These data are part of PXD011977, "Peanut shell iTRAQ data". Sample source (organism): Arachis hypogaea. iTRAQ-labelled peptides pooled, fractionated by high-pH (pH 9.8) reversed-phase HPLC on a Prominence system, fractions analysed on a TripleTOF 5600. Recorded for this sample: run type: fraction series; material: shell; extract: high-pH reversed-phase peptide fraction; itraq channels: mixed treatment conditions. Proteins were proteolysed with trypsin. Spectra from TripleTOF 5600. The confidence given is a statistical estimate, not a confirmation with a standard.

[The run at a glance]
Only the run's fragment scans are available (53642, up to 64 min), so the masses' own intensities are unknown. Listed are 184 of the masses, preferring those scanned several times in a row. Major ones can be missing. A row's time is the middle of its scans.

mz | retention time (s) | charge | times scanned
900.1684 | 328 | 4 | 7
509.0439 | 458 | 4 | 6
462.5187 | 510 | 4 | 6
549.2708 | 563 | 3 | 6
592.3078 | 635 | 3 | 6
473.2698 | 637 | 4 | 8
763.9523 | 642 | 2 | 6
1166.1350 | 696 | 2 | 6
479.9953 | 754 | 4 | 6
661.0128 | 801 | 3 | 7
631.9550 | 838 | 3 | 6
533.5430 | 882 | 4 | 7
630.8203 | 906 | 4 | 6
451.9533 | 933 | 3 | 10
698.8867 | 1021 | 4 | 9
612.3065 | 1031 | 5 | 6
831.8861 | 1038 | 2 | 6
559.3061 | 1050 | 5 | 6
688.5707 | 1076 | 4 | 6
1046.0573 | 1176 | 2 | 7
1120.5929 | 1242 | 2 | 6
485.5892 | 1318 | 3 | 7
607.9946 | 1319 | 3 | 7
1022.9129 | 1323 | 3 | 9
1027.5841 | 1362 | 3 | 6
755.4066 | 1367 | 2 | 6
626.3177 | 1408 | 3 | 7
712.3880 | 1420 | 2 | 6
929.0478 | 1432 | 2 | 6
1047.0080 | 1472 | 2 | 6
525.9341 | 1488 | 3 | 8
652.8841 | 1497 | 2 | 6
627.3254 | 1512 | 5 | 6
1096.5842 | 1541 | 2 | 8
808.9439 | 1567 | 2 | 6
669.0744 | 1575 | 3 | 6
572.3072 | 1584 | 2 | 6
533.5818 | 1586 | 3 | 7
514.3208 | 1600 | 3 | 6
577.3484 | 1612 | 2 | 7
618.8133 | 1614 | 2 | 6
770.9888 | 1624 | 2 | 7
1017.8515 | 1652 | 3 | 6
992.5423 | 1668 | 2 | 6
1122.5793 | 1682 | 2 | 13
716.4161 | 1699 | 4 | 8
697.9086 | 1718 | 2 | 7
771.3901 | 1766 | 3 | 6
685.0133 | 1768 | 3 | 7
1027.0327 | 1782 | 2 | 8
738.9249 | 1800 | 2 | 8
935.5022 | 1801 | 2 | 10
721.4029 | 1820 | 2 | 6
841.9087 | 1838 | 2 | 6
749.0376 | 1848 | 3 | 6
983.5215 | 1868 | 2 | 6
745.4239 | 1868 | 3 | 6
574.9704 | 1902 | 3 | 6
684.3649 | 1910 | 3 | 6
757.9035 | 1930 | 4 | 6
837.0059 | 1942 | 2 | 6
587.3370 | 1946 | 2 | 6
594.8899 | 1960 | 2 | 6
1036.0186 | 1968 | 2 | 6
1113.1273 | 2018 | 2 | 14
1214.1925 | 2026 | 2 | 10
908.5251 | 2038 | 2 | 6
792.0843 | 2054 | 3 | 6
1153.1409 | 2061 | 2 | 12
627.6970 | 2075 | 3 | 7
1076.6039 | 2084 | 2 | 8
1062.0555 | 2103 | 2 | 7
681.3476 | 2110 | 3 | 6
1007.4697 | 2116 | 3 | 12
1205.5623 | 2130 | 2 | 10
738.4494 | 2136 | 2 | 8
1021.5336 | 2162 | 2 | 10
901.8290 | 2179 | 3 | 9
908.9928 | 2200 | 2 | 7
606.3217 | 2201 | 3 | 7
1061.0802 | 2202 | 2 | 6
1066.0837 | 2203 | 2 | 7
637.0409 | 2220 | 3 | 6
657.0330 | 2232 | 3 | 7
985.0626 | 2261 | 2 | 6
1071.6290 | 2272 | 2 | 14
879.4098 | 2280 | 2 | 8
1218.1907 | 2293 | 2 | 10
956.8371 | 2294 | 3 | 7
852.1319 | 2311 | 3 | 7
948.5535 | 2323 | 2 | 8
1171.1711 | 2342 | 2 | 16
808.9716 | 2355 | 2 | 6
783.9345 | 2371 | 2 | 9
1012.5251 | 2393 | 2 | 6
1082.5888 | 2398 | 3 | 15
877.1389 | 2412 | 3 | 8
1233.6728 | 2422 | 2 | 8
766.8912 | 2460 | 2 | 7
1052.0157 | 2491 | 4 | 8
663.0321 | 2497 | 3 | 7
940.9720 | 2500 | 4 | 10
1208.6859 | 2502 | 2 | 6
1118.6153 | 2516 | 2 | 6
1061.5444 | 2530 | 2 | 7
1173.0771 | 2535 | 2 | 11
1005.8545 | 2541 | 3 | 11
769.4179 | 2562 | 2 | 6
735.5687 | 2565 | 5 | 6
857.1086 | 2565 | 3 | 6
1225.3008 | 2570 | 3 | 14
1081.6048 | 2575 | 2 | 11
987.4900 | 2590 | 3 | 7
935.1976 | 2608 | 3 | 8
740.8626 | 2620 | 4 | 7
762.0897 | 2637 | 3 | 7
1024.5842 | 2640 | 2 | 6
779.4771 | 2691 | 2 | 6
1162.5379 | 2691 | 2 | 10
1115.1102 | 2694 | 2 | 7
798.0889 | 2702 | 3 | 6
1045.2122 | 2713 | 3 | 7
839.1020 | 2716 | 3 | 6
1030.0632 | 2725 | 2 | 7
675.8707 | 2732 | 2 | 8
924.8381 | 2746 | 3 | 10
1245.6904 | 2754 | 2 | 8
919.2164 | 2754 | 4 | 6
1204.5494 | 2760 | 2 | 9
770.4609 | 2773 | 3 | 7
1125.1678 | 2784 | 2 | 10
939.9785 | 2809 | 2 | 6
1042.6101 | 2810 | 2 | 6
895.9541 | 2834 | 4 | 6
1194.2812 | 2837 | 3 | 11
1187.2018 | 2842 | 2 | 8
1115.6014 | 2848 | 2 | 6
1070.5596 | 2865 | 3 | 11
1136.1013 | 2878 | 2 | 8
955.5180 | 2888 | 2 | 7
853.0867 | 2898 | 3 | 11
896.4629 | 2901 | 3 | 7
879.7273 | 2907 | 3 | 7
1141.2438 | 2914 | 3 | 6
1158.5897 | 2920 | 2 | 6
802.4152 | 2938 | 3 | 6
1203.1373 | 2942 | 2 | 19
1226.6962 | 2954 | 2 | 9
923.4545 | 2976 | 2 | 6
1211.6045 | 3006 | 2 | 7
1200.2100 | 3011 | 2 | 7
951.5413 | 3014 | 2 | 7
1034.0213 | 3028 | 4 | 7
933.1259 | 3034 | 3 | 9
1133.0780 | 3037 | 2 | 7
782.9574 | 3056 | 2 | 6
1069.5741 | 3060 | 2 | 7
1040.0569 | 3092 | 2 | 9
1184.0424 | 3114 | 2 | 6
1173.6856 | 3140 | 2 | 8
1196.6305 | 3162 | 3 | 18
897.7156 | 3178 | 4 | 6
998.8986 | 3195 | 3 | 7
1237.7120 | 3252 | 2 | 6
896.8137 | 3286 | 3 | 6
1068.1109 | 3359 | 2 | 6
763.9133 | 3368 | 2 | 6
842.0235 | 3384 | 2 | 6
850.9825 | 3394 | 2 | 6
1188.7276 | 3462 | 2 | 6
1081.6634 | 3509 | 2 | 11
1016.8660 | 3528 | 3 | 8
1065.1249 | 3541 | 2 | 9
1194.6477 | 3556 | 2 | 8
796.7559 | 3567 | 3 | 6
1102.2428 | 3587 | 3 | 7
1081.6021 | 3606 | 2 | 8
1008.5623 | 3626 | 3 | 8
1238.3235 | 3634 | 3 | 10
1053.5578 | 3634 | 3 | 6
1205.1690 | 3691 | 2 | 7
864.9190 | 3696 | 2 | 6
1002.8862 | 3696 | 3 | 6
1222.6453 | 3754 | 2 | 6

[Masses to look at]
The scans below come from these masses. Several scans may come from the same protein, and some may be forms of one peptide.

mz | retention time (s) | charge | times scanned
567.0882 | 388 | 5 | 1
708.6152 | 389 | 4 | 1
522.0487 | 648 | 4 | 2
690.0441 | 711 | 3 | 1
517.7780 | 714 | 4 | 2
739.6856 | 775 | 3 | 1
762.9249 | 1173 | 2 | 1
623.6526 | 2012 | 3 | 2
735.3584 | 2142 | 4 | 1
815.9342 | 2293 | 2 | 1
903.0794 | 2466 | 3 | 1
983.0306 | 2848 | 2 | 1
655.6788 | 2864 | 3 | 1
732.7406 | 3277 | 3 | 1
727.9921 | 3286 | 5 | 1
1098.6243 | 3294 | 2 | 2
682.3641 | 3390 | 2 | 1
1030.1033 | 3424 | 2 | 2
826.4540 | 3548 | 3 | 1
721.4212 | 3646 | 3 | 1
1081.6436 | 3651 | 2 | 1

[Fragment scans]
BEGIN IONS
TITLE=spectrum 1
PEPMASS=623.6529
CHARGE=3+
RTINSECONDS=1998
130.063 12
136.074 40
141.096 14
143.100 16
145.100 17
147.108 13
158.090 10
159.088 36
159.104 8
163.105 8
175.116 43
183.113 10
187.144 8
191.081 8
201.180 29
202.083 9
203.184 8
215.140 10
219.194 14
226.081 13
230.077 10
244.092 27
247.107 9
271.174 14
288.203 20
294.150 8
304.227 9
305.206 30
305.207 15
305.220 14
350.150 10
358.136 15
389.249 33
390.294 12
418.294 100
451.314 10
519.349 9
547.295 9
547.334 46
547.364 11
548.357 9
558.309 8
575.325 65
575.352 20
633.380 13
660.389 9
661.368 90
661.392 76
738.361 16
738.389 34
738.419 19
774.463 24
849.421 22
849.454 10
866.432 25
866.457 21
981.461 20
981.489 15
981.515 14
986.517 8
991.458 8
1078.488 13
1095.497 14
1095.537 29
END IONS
Peptide: (itraq8)-IENINDQYWTLR, probability 99%
Source protein: ubiquitinyl hydrolase 1 (Ahy_A07g031608, A0A445C4I0)
Peak annotations: 418.294: b1 | 661.392: b3 | 575.325: y4 | 547.334: b2 | 175.116: y1 | 136.074: Y immonium | 738.389: y5 | 389.249: y3 | 1095.537: y8 | 244.092: internal EN | 774.463: b4 | 849.421: y6-NH3 | 866.457: y6 | 288.203: y2 | 981.489: y7 | 358.136: internal NDQ | 271.174: y2-NH3 | 226.081: internal EN-H2O | 633.380: a3 | 1078.488: y8-NH3 | 390.294: a1 | 350.150: internal YW | 230.077: internal ND | 158.090: y1-NH3 | 215.140: internal TL | 519.349: a2 | 202.083: internal ND-CO | 558.309: y4-NH3 | 986.517: b6-NH3 | 187.144: internal TL-CO

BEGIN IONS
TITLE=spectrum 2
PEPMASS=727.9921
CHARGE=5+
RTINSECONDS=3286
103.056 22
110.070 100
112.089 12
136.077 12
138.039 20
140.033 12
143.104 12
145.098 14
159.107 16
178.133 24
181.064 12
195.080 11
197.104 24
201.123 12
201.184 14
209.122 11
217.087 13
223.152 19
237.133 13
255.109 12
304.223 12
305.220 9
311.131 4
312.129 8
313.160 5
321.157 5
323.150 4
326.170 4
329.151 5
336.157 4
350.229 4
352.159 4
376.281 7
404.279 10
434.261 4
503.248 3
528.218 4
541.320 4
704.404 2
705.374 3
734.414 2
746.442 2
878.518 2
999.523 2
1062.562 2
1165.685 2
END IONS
Peptide: unidentified

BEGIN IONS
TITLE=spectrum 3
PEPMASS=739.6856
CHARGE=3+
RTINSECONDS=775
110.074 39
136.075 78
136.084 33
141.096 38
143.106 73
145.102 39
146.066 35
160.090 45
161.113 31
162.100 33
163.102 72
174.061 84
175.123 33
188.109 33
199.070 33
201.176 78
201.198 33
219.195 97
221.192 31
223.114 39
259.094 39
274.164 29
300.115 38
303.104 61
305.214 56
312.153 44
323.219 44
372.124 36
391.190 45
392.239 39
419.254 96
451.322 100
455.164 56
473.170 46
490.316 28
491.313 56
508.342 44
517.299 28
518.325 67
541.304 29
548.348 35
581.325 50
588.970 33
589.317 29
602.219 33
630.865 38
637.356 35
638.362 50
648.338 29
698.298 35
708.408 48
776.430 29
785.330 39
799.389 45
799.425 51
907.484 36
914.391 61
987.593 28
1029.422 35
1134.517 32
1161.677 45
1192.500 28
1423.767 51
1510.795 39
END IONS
Peptide: (ac)-MESTESSYVSSPEGPRK(itraq8), probability 99%
Source protein: K Homology domain-containing protein (Ahy_A09g042730, A0A444XRP0)
Peak annotations: 451.322: y1 | 174.061: b1 | 136.075: Y immonium | 303.104: b2 | 305.214: whole tag | 1423.767: y10 | 799.425: y12 2+ | 581.325: y8 2+ | 473.170: b4-H2O | 1510.795: y11 | 630.865: y9 2+ | 372.124: b3-H2O | 146.066: a1 | 602.219: b5-H2O | 987.593: y6

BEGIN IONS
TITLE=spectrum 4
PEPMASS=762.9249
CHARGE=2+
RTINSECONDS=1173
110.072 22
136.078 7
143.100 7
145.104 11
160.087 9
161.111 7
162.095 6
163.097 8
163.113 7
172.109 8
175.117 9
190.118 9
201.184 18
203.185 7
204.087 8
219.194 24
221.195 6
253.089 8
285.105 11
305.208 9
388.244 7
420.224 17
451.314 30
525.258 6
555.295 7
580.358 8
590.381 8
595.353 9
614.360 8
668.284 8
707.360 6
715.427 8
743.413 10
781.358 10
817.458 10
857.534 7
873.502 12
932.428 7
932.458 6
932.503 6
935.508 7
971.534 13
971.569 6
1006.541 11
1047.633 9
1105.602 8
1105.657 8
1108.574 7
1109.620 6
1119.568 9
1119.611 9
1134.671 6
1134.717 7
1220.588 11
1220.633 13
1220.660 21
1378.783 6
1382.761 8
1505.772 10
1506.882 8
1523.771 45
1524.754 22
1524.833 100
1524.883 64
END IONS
Peptide: (itraq8)-TLASISLDSSAR, probability 90%
Source protein: Uncharacterized protein (Ahy_A04g020111, A0A445DH35)
Peak annotations: 420.224: y4 | 1006.541: y10 | 175.117: y1 | 1119.611: y11 | 1105.657: b8 | 590.381: b3

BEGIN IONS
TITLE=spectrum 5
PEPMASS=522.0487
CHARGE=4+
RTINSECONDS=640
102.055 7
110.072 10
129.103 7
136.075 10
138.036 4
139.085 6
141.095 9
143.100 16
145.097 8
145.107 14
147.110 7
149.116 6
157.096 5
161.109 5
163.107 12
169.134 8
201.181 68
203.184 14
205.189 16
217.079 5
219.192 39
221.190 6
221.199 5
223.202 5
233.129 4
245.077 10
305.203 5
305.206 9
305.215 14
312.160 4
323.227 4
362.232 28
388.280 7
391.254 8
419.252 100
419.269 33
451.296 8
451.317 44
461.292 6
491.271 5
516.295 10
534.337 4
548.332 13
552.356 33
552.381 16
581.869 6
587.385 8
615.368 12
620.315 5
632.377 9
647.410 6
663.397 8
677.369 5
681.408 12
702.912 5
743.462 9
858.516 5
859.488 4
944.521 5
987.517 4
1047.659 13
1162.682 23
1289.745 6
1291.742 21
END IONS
Peptide: (itraq8)-GGPVK(itraq8)DELETK(itraq8), probability 99%
Source protein: Activator of Hsp90 ATPase AHSA1-like N-terminal domain-containing protein (Ahy_B06g080137, A0A444YH54)
Peak annotations: 419.252: b2 | 451.317: y1 | 552.356: y2 | 362.232: b1 | 1162.682: b6 | 1291.742: b7 | 1047.659: b5 | 615.368: b4 | 681.408: y3 | 516.295: b3 | 391.254: a2 | 663.397: y3-H2O | 102.055: E immonium | 702.912: b8 2+ | 677.369: internal K(itraq8)DE

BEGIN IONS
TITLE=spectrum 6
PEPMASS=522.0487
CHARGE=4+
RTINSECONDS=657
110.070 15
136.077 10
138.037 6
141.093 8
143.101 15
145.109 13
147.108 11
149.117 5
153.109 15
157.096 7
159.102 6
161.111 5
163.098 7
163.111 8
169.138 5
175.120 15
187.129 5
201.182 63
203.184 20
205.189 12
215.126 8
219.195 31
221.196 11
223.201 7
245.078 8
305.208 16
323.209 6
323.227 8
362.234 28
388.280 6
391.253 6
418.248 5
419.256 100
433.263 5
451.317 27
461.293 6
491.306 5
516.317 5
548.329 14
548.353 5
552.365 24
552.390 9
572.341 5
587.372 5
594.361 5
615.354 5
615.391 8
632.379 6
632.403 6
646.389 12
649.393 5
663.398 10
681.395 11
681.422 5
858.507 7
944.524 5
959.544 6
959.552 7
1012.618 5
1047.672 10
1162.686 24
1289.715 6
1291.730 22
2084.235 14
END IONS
Same precursor as scan 5 and at about the same time. Shared peaks include that scan's b1, b2, b5, b6, b7, y1, y2 and y3.
Peptide: (itraq8)-GGPVK(itraq8)DELETK(itraq8), probability 99%
Source protein: Activator of Hsp90 ATPase AHSA1-like N-terminal domain-containing protein (Ahy_B06g080137, A0A444YH54)
Peak annotations: 419.256: b2 | 362.234: b1 | 451.317: y1 | 1162.686: b6 | 552.365: y2 | 1291.730: b7 | 646.389: b7 2+ | 681.395: y3 | 1047.672: b5 | 663.398: y3-H2O | 391.253: a2 | 516.317: b3

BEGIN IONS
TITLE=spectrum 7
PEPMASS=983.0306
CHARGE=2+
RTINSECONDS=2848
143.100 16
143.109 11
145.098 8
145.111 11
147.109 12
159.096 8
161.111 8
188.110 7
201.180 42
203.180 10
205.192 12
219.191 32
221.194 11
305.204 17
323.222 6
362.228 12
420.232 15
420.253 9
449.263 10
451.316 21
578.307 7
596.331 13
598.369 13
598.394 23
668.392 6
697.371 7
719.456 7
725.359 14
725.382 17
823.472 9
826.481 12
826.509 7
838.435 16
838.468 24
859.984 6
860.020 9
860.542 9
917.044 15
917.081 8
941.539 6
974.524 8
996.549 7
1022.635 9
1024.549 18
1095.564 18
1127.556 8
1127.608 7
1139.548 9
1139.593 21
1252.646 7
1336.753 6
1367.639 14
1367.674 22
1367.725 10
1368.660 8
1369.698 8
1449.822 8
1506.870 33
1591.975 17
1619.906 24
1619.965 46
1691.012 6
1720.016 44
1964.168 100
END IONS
Peptide: (itraq8)-GSFELWDLDFK(itraq8), probability 99%
Source protein: Carbonic anhydrase (Ahy_B03g062761, A0A444ZV68)
Peak annotations: 838.468: b5 | 598.394: y2 | 1367.674: b9 | 451.316: y1 | 1024.549: b6 | 725.382: b4 | 596.331: b3 | 362.228: b1 | 449.263: b2 | 1139.548: b7 | 974.524: precursor-NH3 2+ | 996.549: a6 | 826.509: y4 | 1127.608: y6 | 1252.646: b8 | 941.539: y5

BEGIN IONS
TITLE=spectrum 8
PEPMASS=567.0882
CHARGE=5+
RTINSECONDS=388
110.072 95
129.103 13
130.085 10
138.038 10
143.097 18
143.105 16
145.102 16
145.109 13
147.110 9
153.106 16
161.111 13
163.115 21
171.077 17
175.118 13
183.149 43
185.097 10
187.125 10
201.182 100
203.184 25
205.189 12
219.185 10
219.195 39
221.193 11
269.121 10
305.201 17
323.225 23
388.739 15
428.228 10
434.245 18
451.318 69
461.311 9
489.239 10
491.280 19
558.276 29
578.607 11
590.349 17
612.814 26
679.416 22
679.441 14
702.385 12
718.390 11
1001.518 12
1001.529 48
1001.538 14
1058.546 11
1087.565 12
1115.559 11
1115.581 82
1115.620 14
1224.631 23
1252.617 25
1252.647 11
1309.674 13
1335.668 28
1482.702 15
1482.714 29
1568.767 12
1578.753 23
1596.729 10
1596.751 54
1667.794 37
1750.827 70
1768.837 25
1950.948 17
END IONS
Peptide: (itraq8)-ERQPADGGHTENATVTSPIDK(itraq8), probability 99%
Source protein: Protein SPIRAL1-like (Ahy_B10g105725, A0A444X8P6)
Peak annotations: 110.072: H immonium | 1115.581: b8 | 1750.827: b14-H2O | 451.318: y1 | 1596.751: b12 | 1001.529: b6 | 1667.794: b13 | 1482.714: b11 | 1335.668: b10-H2O | 1768.837: b14 | 1224.631: a9 | 1578.753: b12-H2O | 434.245: b1 | 590.349: b2 | 1950.948: b16-H2O | 388.739: y4 2+ | 679.441: y3 | 1568.767: a12 | 1058.546: b7 | 1252.647: b9

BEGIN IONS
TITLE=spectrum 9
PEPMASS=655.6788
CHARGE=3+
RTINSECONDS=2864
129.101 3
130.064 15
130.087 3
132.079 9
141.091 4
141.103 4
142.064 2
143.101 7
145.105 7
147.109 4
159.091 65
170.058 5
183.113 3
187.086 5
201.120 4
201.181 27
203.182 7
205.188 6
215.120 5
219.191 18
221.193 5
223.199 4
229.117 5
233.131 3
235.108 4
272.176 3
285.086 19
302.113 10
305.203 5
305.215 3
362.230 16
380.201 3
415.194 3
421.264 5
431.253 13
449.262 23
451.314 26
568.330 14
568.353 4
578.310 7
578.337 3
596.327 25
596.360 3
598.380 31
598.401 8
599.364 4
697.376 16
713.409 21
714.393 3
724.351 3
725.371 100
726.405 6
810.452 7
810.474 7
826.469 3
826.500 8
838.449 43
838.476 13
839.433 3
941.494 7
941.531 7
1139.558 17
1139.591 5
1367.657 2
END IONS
The same neutral mass as scan 7, at another charge and at about the same time. The peaks in common include scan 7's b4, b5, b7, b9, y1, y2, y4 and y5.
Peptide: (itraq8)-GSFELWDLDFK(itraq8), probability 99%
Source protein: Carbonic anhydrase (Ahy_B03g062761, A0A444ZV68)
Peak annotations: 725.371: b4 | 159.091: W immonium | 838.449: b5 | 598.380: y2 | 451.314: y1 | 596.327: b3 | 449.262: b2 | 713.409: y3 | 1139.558: b7 | 697.376: a4 | 362.230: b1 | 568.330: a3 | 431.253: b2-H2O | 302.113: internal WD | 826.500: y4 | 578.310: b3-H2O | 941.531: y5 | 229.117: internal DL | 421.264: a2 | 235.108: internal SF | 201.120: internal DL-CO | 415.194: internal LWD | 1367.657: b9

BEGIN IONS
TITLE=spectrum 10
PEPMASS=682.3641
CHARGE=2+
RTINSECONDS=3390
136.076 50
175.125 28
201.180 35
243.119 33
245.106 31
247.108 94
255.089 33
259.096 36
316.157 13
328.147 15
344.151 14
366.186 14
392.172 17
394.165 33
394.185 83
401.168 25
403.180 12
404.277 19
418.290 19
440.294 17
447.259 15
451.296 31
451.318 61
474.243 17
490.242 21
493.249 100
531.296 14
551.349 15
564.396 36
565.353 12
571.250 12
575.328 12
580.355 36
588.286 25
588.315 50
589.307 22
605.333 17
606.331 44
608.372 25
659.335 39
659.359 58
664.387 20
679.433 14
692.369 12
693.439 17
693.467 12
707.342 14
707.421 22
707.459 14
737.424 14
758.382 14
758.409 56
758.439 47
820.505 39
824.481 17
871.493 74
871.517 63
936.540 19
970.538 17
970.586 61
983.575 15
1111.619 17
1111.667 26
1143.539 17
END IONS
Peptide: unidentified

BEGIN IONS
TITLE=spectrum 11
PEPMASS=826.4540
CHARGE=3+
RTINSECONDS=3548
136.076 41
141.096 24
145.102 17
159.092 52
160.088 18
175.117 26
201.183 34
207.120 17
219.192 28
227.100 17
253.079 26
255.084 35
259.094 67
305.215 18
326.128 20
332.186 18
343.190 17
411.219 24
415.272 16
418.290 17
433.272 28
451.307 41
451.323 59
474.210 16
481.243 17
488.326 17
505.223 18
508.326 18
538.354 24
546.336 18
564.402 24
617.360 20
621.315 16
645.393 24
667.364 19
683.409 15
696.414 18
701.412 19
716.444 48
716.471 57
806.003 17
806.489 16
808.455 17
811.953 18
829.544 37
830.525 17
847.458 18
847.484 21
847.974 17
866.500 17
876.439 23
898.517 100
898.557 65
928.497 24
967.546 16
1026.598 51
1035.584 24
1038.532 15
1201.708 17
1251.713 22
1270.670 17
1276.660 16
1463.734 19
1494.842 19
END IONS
Peptide: (itraq8)-QLVALWADSYQPALELLSR, probability 90%
Source protein: J domain-containing protein (Ahy_A01g000347, A0A445EJX6)
Peak annotations: 716.471: b4 | 159.092: W immonium | 1026.598: y9 | 136.076: Y immonium | 829.544: b5 | 433.272: b1 | 175.117: y1 | 617.360: y5 | 305.215: whole tag | 488.326: y4 | 1201.708: b8

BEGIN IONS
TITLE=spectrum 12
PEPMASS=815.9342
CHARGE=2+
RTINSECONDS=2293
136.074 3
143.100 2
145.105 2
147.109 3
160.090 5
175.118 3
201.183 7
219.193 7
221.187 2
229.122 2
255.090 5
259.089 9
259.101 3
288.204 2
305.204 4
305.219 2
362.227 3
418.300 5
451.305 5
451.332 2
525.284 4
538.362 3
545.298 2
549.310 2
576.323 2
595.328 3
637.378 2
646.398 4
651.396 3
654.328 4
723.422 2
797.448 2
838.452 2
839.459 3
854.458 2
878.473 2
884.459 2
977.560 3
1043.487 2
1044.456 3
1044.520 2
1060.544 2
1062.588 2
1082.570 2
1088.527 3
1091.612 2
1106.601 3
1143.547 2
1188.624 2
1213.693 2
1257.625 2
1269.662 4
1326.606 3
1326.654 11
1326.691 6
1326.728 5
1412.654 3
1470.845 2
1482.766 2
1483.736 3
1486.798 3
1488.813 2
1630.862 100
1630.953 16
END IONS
Peptide: (itraq8)-GYEVTVENFLR, probability 90%
Source protein: GPI-anchor transamidase (Ahy_B04g072845, A0A444ZNW8)
Peak annotations: 1326.654: b9-NH3 | 654.328: b3 | 1269.662: y10 | 175.118: y1 | 977.560: y8 | 362.227: b1 | 136.074: Y immonium | 1106.601: y9 | 549.310: y4 | 878.473: y7 | 288.204: y2 | 854.458: b5 | 1082.570: b7

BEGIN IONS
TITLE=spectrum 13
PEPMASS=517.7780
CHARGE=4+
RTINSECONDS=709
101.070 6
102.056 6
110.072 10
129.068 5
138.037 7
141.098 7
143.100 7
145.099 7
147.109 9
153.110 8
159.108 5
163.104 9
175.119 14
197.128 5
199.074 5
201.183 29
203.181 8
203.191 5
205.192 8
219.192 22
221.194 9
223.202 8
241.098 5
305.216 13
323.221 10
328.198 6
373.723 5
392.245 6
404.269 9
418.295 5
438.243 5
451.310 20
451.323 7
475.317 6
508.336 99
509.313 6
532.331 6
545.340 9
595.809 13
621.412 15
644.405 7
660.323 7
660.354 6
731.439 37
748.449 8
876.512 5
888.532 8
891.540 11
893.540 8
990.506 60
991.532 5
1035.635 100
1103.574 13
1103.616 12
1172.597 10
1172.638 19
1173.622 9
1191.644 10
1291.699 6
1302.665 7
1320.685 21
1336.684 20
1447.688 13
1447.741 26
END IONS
Peptide: (itraq8)-VARDEDLSEQIGK(itraq8), probability 99%
Source protein: ubiquitinyl hydrolase 1 (Ahy_A07g031608, A0A445C4I0)
Peak annotations: 508.336: y2 | 990.506: b6 | 1447.741: b10 | 1172.638: b8-H2O | 621.412: y3 | 595.809: b8 2+ | 1103.616: b7 | 1173.622: b8-NH3 | 451.323: y1 | 1302.665: b9-NH3 | 475.317: b2 | 102.056: E immonium | 660.354: b9 2+ | 101.070: Q immonium | 373.723: b4 2+ | 438.243: b5 2+

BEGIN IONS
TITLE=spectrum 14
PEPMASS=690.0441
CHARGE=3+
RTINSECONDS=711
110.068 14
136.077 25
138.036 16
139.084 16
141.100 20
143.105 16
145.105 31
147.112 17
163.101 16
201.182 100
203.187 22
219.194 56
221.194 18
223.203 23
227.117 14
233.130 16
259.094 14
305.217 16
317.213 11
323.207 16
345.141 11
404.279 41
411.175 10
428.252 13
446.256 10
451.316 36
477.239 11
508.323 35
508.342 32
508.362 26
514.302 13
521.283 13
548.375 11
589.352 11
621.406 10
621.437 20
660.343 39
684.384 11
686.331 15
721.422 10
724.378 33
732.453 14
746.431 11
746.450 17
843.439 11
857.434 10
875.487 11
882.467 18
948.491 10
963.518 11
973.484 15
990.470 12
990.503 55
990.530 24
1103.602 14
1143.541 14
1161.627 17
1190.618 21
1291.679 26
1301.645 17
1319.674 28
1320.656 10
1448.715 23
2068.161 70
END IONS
The same neutral mass as scan 13, at another charge and at about the same time. The peaks in common include scan 13's b6, b7, b9 2+, y1 and y2.
Peptide: (itraq8)-VARDEDLSEQIGK(itraq8), probability 99%
Source protein: ubiquitinyl hydrolase 1 (Ahy_A07g031608, A0A445C4I0)
Peak annotations: 2068.161: precursor | 990.503: b6 | 404.279: b1 | 660.343: b9 2+ | 451.316: y1 | 724.378: b10 2+ | 508.342: y2 | 1319.674: b9 | 1291.679: a9 | 1190.618: b8 | 746.450: b4 | 1301.645: b9-H2O | 973.484: b6-NH3 | 732.453: y4-NH3 | 1103.602: b7 | 345.141: internal SEQ | 684.384: precursor-NH3 3+ | 875.487: b5

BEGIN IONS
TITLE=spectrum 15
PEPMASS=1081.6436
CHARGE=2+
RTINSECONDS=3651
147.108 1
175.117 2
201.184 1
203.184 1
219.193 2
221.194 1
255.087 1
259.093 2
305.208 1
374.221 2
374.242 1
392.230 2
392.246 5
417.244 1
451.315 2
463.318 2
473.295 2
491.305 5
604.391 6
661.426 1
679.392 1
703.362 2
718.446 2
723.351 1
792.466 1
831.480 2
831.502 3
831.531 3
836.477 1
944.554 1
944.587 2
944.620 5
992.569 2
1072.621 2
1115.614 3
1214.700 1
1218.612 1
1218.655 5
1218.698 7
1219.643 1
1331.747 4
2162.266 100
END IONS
Peptide: (itraq8)-SVLGGLLPESLLYVLER, probability 99%
Source protein: J domain-containing protein (Ahy_A01g000347, A0A445EJX6)
Peak annotations: 2162.266: precursor | 604.391: b3 | 392.246: b1 | 944.620: b7 | 491.305: b2 | 1218.655: y10 | 1331.747: y11 | 831.531: b6 | 718.446: b5 | 463.318: a2 | 1072.621: precursor-H2O 2+ | 473.295: b2-H2O | 175.117: y1 | 992.569: y8 | 703.362: internal PESLLY | 836.477: y15 2+ | 417.244: y3 | 305.208: whole tag | 661.426: b4 | 792.466: y6

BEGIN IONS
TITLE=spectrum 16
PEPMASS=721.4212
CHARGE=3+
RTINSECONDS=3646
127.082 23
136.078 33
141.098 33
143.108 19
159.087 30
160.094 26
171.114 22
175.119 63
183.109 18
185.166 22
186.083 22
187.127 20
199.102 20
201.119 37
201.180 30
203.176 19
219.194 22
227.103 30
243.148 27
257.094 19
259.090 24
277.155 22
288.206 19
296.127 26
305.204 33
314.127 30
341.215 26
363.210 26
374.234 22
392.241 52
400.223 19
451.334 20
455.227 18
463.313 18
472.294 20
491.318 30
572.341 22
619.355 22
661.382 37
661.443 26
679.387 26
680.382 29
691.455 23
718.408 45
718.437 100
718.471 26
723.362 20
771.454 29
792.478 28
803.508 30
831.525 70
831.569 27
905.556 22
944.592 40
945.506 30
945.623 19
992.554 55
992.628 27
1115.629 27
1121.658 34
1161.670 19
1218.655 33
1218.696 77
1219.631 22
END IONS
The same neutral mass as scan 15, in a different charge state and at about the same time. The peaks in common include that scan's b1, b5, b6, y1 and y10.
Peptide: (itraq8)-SVLGGLLPESLLYVLER, probability 99%
Source protein: J domain-containing protein (Ahy_A01g000347, A0A445EJX6)
Peak annotations: 718.437: b5 | 831.525: b6 | 175.119: y1 | 392.241: b1 | 944.592: b7 | 1218.655: y10 | 136.078: Y immonium | 491.318: b2 | 679.387: y5 | 905.556: y7 | 400.223: y3-NH3 | 463.313: a2

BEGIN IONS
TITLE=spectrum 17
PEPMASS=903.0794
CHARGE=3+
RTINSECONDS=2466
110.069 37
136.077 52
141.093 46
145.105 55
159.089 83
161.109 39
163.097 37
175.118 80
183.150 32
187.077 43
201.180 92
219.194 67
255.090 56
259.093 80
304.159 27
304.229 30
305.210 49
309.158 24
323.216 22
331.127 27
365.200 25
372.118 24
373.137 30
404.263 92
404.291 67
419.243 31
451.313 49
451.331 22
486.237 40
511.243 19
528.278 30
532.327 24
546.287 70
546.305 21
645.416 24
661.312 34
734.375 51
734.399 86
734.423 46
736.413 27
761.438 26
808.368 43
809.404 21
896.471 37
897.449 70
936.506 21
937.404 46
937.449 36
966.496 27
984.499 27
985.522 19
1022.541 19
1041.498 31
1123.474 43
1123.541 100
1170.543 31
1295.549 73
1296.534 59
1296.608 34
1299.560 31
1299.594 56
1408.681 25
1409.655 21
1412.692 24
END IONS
Peptide: (itraq8)-VSQDYSGEEIGDWEFDELER, probability 99%
Source protein: Uncharacterized protein (Ahy_A09g041793, A0A445BDT0)
Peak annotations: 734.399: b4 | 159.089: W immonium | 175.118: y1 | 1295.549: y10 | 897.449: b5 | 546.287: y4 | 1299.594: b9 | 136.077: Y immonium | 305.210: whole tag | 808.368: y6 | 661.312: y5 | 1041.498: b7 | 1170.543: b8 | 528.278: y4-H2O | 304.159: y2 | 984.499: b6 | 966.496: b6-H2O | 1412.692: b10

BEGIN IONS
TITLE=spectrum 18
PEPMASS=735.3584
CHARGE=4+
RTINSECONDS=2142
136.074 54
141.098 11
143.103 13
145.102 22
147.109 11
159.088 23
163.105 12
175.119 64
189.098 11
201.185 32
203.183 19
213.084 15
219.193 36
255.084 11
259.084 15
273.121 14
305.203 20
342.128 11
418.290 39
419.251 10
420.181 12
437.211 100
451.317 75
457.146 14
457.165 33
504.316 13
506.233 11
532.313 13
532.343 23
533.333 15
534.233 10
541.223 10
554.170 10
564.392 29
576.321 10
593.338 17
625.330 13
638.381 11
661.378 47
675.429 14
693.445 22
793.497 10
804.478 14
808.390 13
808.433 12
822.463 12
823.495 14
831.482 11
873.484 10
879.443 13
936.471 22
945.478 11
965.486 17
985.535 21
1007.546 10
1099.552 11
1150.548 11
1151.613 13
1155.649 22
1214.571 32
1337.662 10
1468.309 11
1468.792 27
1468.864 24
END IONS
Peptide: (itraq8)-LNEM(ox)AGYDPDEDIGLYEEIK(itraq8), probability 99%
Source protein: ubiquitinyl hydrolase 1 (Ahy_A07g031608, A0A445C4I0)
Peak annotations: 451.317: y1 | 136.074: Y immonium | 661.378: b3 | 418.290: b1 | 1214.571: b8 | 564.392: y2 | 532.343: b2 | 693.445: y3 | 936.471: b6 | 1155.649: y7 | 985.535: y5 | 804.478: y4-H2O | 675.429: y3-H2O | 879.443: b5 | 808.433: b4 | 1099.552: b7 | 342.128: internal PDE

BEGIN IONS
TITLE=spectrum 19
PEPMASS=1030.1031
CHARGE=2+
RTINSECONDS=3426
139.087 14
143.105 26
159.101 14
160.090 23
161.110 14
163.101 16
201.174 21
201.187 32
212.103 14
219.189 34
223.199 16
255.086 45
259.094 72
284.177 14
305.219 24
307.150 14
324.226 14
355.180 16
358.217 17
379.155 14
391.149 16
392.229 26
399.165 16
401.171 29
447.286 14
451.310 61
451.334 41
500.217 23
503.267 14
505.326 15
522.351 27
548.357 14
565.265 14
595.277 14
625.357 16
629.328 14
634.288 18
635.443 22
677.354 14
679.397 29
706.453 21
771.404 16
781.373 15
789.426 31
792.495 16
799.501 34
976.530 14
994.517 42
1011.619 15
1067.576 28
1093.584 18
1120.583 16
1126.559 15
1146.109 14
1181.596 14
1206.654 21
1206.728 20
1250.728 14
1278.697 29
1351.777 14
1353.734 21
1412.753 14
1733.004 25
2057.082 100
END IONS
Peptide: (itraq8)-SLSSLSDVIFALAK(itraq8), probability 99%
Source protein: Kinesin-like protein (Ahy_B03g066523, A0A445A486)
Peak annotations: 451.310: y1 | 994.517: b7 | 679.397: b4 | 522.351: y2 | 635.443: y3 | 1206.654: b9 | 1353.734: b10 | 1093.584: b8 | 625.357: y9-H2O 2+ | 505.326: b2 | 1250.728: y9-NH3 | 976.530: b7-H2O

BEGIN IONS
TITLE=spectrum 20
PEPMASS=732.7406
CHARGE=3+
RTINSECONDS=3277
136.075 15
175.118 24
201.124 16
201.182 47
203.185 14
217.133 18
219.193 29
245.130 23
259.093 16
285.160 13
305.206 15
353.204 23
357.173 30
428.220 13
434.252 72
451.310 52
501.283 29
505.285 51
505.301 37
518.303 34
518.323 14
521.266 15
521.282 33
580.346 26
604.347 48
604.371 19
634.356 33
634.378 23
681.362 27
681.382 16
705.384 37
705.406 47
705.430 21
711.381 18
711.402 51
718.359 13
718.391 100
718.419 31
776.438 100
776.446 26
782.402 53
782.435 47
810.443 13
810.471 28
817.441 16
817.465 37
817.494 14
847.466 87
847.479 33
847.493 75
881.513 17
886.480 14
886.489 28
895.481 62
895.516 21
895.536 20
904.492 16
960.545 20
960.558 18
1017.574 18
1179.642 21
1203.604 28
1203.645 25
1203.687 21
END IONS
Peptide: (itraq8)-EAVNVSLGNLLTYPFVR, probability 99%
Source protein: Carbonic anhydrase (Ahy_B03g062761, A0A444ZV68)
Peak annotations: 718.391: b4 | 434.252: b1 | 505.285: b2 | 782.435: y6 | 817.465: b5 | 518.303: y4 | 501.283: y4-NH3 | 886.489: b6-H2O | 681.362: y5 | 175.118: y1 | 1179.642: y10 | 895.516: y7 | 604.371: b3 | 1017.574: b7 | 681.382: y12-H2O 2+ | 904.492: b6 | 136.075: Y immonium
Likely co-fragmented peptide: (itraq8)-TDLAAAIGADLAVMEK(itraq8), 3+, precursor 733.07. Ions: 521.282: b2 | 705.406: b4 | 776.438: b5 | 847.479: b6 | 960.558: b7 | 1203.645: b10

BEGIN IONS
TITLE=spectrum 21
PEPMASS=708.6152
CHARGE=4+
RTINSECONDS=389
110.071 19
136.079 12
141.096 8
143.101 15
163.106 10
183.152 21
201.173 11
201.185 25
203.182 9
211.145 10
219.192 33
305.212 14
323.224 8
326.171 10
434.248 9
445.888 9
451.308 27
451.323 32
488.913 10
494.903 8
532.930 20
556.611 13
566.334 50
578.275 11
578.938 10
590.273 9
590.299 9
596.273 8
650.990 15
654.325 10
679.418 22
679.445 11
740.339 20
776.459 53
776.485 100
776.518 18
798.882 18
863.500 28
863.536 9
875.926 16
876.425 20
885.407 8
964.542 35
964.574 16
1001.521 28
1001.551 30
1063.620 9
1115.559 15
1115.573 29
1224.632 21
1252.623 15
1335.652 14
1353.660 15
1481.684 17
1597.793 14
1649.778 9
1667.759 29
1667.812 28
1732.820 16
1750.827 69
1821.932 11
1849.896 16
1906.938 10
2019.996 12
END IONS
The same neutral mass as scan 8, at another charge and at about the same time. The peaks in common include scan 8's b1, b6, b8, b9, b13 and y1.
Peptide: (itraq8)-ERQPADGGHTENATVTSPIDK(itraq8), probability 99%
Source protein: Protein SPIRAL1-like (Ahy_B10g105725, A0A444X8P6)
Peak annotations: 776.485: y4 | 1750.827: b14-H2O | 566.334: y2 | 451.323: y1 | 1115.573: b8 | 863.500: y5 | 1001.521: b6 | 1667.812: b13 | 679.418: y3 | 1224.632: a9 | 532.930: b12 3+ | 876.425: b14-NH3 2+ | 110.071: H immonium | 798.882: b12 2+ | 875.926: b14-H2O 2+ | 964.574: y6 | 1849.896: b15-H2O | 1252.623: b9 | 1353.660: b10 | 1335.652: b10-H2O | 305.212: whole tag | 556.611: b13 3+ | 326.171: internal PID | 1649.778: b13-H2O | 434.248: b1 | 1063.620: y7 | 590.299: b14 3+ | 494.903: b11 3+

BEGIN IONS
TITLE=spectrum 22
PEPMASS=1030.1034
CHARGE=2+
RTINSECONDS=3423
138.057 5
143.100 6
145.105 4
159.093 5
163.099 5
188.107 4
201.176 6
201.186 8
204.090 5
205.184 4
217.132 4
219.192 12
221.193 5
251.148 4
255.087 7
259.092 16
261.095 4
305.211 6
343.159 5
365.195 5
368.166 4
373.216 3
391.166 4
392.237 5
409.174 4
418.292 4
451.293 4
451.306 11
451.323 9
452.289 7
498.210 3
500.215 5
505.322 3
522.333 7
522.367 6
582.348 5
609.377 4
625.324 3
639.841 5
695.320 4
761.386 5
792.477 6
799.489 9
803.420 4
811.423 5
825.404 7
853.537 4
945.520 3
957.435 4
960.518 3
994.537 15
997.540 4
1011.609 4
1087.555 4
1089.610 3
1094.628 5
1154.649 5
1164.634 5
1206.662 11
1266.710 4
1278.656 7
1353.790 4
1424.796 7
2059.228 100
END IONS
Peptide: (itraq8)-SLSSLSDVIFALAK(itraq8), probability 90%
Source protein: Kinesin-like protein (Ahy_B03g066523, A0A445A486)
Peak annotations: 2059.228: precursor | 994.537: b7 | 451.323: y1 | 1424.796: b11 | 305.211: whole tag | 792.477: b5 | 582.348: y8-NH3 2+ | 853.537: y5 | 505.322: b2

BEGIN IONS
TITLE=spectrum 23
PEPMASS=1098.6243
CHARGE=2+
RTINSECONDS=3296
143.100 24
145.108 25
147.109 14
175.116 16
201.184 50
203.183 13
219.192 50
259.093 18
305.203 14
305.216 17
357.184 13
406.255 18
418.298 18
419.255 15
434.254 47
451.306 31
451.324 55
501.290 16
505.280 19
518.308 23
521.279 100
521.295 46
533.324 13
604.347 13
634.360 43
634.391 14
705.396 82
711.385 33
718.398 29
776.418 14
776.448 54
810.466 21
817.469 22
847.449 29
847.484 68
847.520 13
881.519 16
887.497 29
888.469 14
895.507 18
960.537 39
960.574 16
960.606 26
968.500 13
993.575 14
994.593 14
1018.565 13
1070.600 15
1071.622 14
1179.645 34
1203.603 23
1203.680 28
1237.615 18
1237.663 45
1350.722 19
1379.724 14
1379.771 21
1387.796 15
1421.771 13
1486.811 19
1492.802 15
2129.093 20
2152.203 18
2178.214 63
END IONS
The same neutral mass as scan 20, at another charge and at about the same time. Shared peaks include scan 20's b1, b4, b5, y1, y4, y7 and y10.
Peptide: (itraq8)-EAVNVSLGNLLTYPFVR, probability 90%
Source protein: Carbonic anhydrase (Ahy_B03g062761, A0A444ZV68)
Peak annotations: 434.254: b1 | 1179.645: y10 | 718.398: b4 | 518.308: y4 | 817.469: b5 | 1379.771: y12 | 895.507: y7 | 406.255: a1 | 175.116: y1 | 501.290: y4-NH3
Likely co-fragmented peptide: (itraq8)-TDLAAAIGADLAVMEK(itraq8), 2+, precursor 1099.12. Ions: 776.448: b5 | 810.466: y4 | 847.484: b6 | 994.593: y6 | 1237.663: y9

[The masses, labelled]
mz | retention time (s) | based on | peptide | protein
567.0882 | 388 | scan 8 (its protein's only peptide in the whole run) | (itraq8)-ERQPADGGHTENATVTSPIDK(itraq8) | Protein SPIRAL1-like (A0A444X8P6) (rests on one peptide)
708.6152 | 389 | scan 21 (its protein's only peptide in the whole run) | (itraq8)-ERQPADGGHTENATVTSPIDK(itraq8) | Protein SPIRAL1-like (A0A444X8P6) (rests on one peptide)
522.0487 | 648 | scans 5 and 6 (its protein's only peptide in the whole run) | (itraq8)-GGPVK(itraq8)DELETK(itraq8) | Activator of Hsp90 ATPase AHSA1-like N-terminal domain-containing protein (A0A444YH54) (rests on one peptide)
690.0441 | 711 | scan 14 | (itraq8)-VARDEDLSEQIGK(itraq8) | ubiquitinyl hydrolase 1 (A0A445C4I0)
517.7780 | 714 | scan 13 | (itraq8)-VARDEDLSEQIGK(itraq8) | ubiquitinyl hydrolase 1 (A0A445C4I0)
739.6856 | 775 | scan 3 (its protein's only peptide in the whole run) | (ac)-MESTESSYVSSPEGPRK(itraq8) | K Homology domain-containing protein (A0A444XRP0) (rests on one peptide)
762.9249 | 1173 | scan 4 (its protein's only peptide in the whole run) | (itraq8)-TLASISLDSSAR | Uncharacterized protein (A0A445DH35) (rests on one peptide)
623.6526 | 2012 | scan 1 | (itraq8)-IENINDQYWTLR | ubiquitinyl hydrolase 1 (A0A445C4I0)
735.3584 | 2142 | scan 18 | (itraq8)-LNEM(ox)AGYDPDEDIGLYEEIK(itraq8) | ubiquitinyl hydrolase 1 (A0A445C4I0)
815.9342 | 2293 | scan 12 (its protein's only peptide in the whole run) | (itraq8)-GYEVTVENFLR | GPI-anchor transamidase (A0A444ZNW8) (rests on one peptide)
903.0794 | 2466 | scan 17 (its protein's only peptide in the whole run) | (itraq8)-VSQDYSGEEIGDWEFDELER | Uncharacterized protein (A0A445BDT0) (rests on one peptide)
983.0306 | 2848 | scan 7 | (itraq8)-GSFELWDLDFK(itraq8) | Carbonic anhydrase (A0A444ZV68)
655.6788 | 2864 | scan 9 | (itraq8)-GSFELWDLDFK(itraq8) | Carbonic anhydrase (A0A444ZV68)
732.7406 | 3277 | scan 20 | (itraq8)-EAVNVSLGNLLTYPFVR | Carbonic anhydrase (A0A444ZV68)
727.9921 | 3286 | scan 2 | unknown | -
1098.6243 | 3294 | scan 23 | (itraq8)-EAVNVSLGNLLTYPFVR | Carbonic anhydrase (A0A444ZV68)
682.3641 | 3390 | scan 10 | unknown | -
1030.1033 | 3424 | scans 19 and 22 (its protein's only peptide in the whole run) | (itraq8)-SLSSLSDVIFALAK(itraq8) | Kinesin-like protein (A0A445A486) (rests on one peptide)
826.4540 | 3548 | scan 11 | (itraq8)-QLVALWADSYQPALELLSR | J domain-containing protein (A0A445EJX6)
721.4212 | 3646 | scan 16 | (itraq8)-SVLGGLLPESLLYVLER | J domain-containing protein (A0A445EJX6)
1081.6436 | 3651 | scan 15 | (itraq8)-SVLGGLLPESLLYVLER | J domain-containing protein (A0A445EJX6)

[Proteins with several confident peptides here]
- Scans 1, 13, 14 and 18: 3 peptides of ubiquitinyl hydrolase 1 (Ahy_A07g031608, A0A445C4I0). These scans cover residues 571-583, 727-746 and 1024-1035 of its 1173 residues.
- Scans 7, 9, 20 and 23: 2 peptides of Carbonic anhydrase (Ahy_B03g062761, A0A444ZV68). These scans cover residues 226-242 and 262-272 of its 280 residues.
- Scans 11, 15 and 16: 2 peptides of J domain-containing protein (Ahy_A01g000347, A0A445EJX6). These scans cover residues 714-732 and 1376-1392 of its 2585 residues.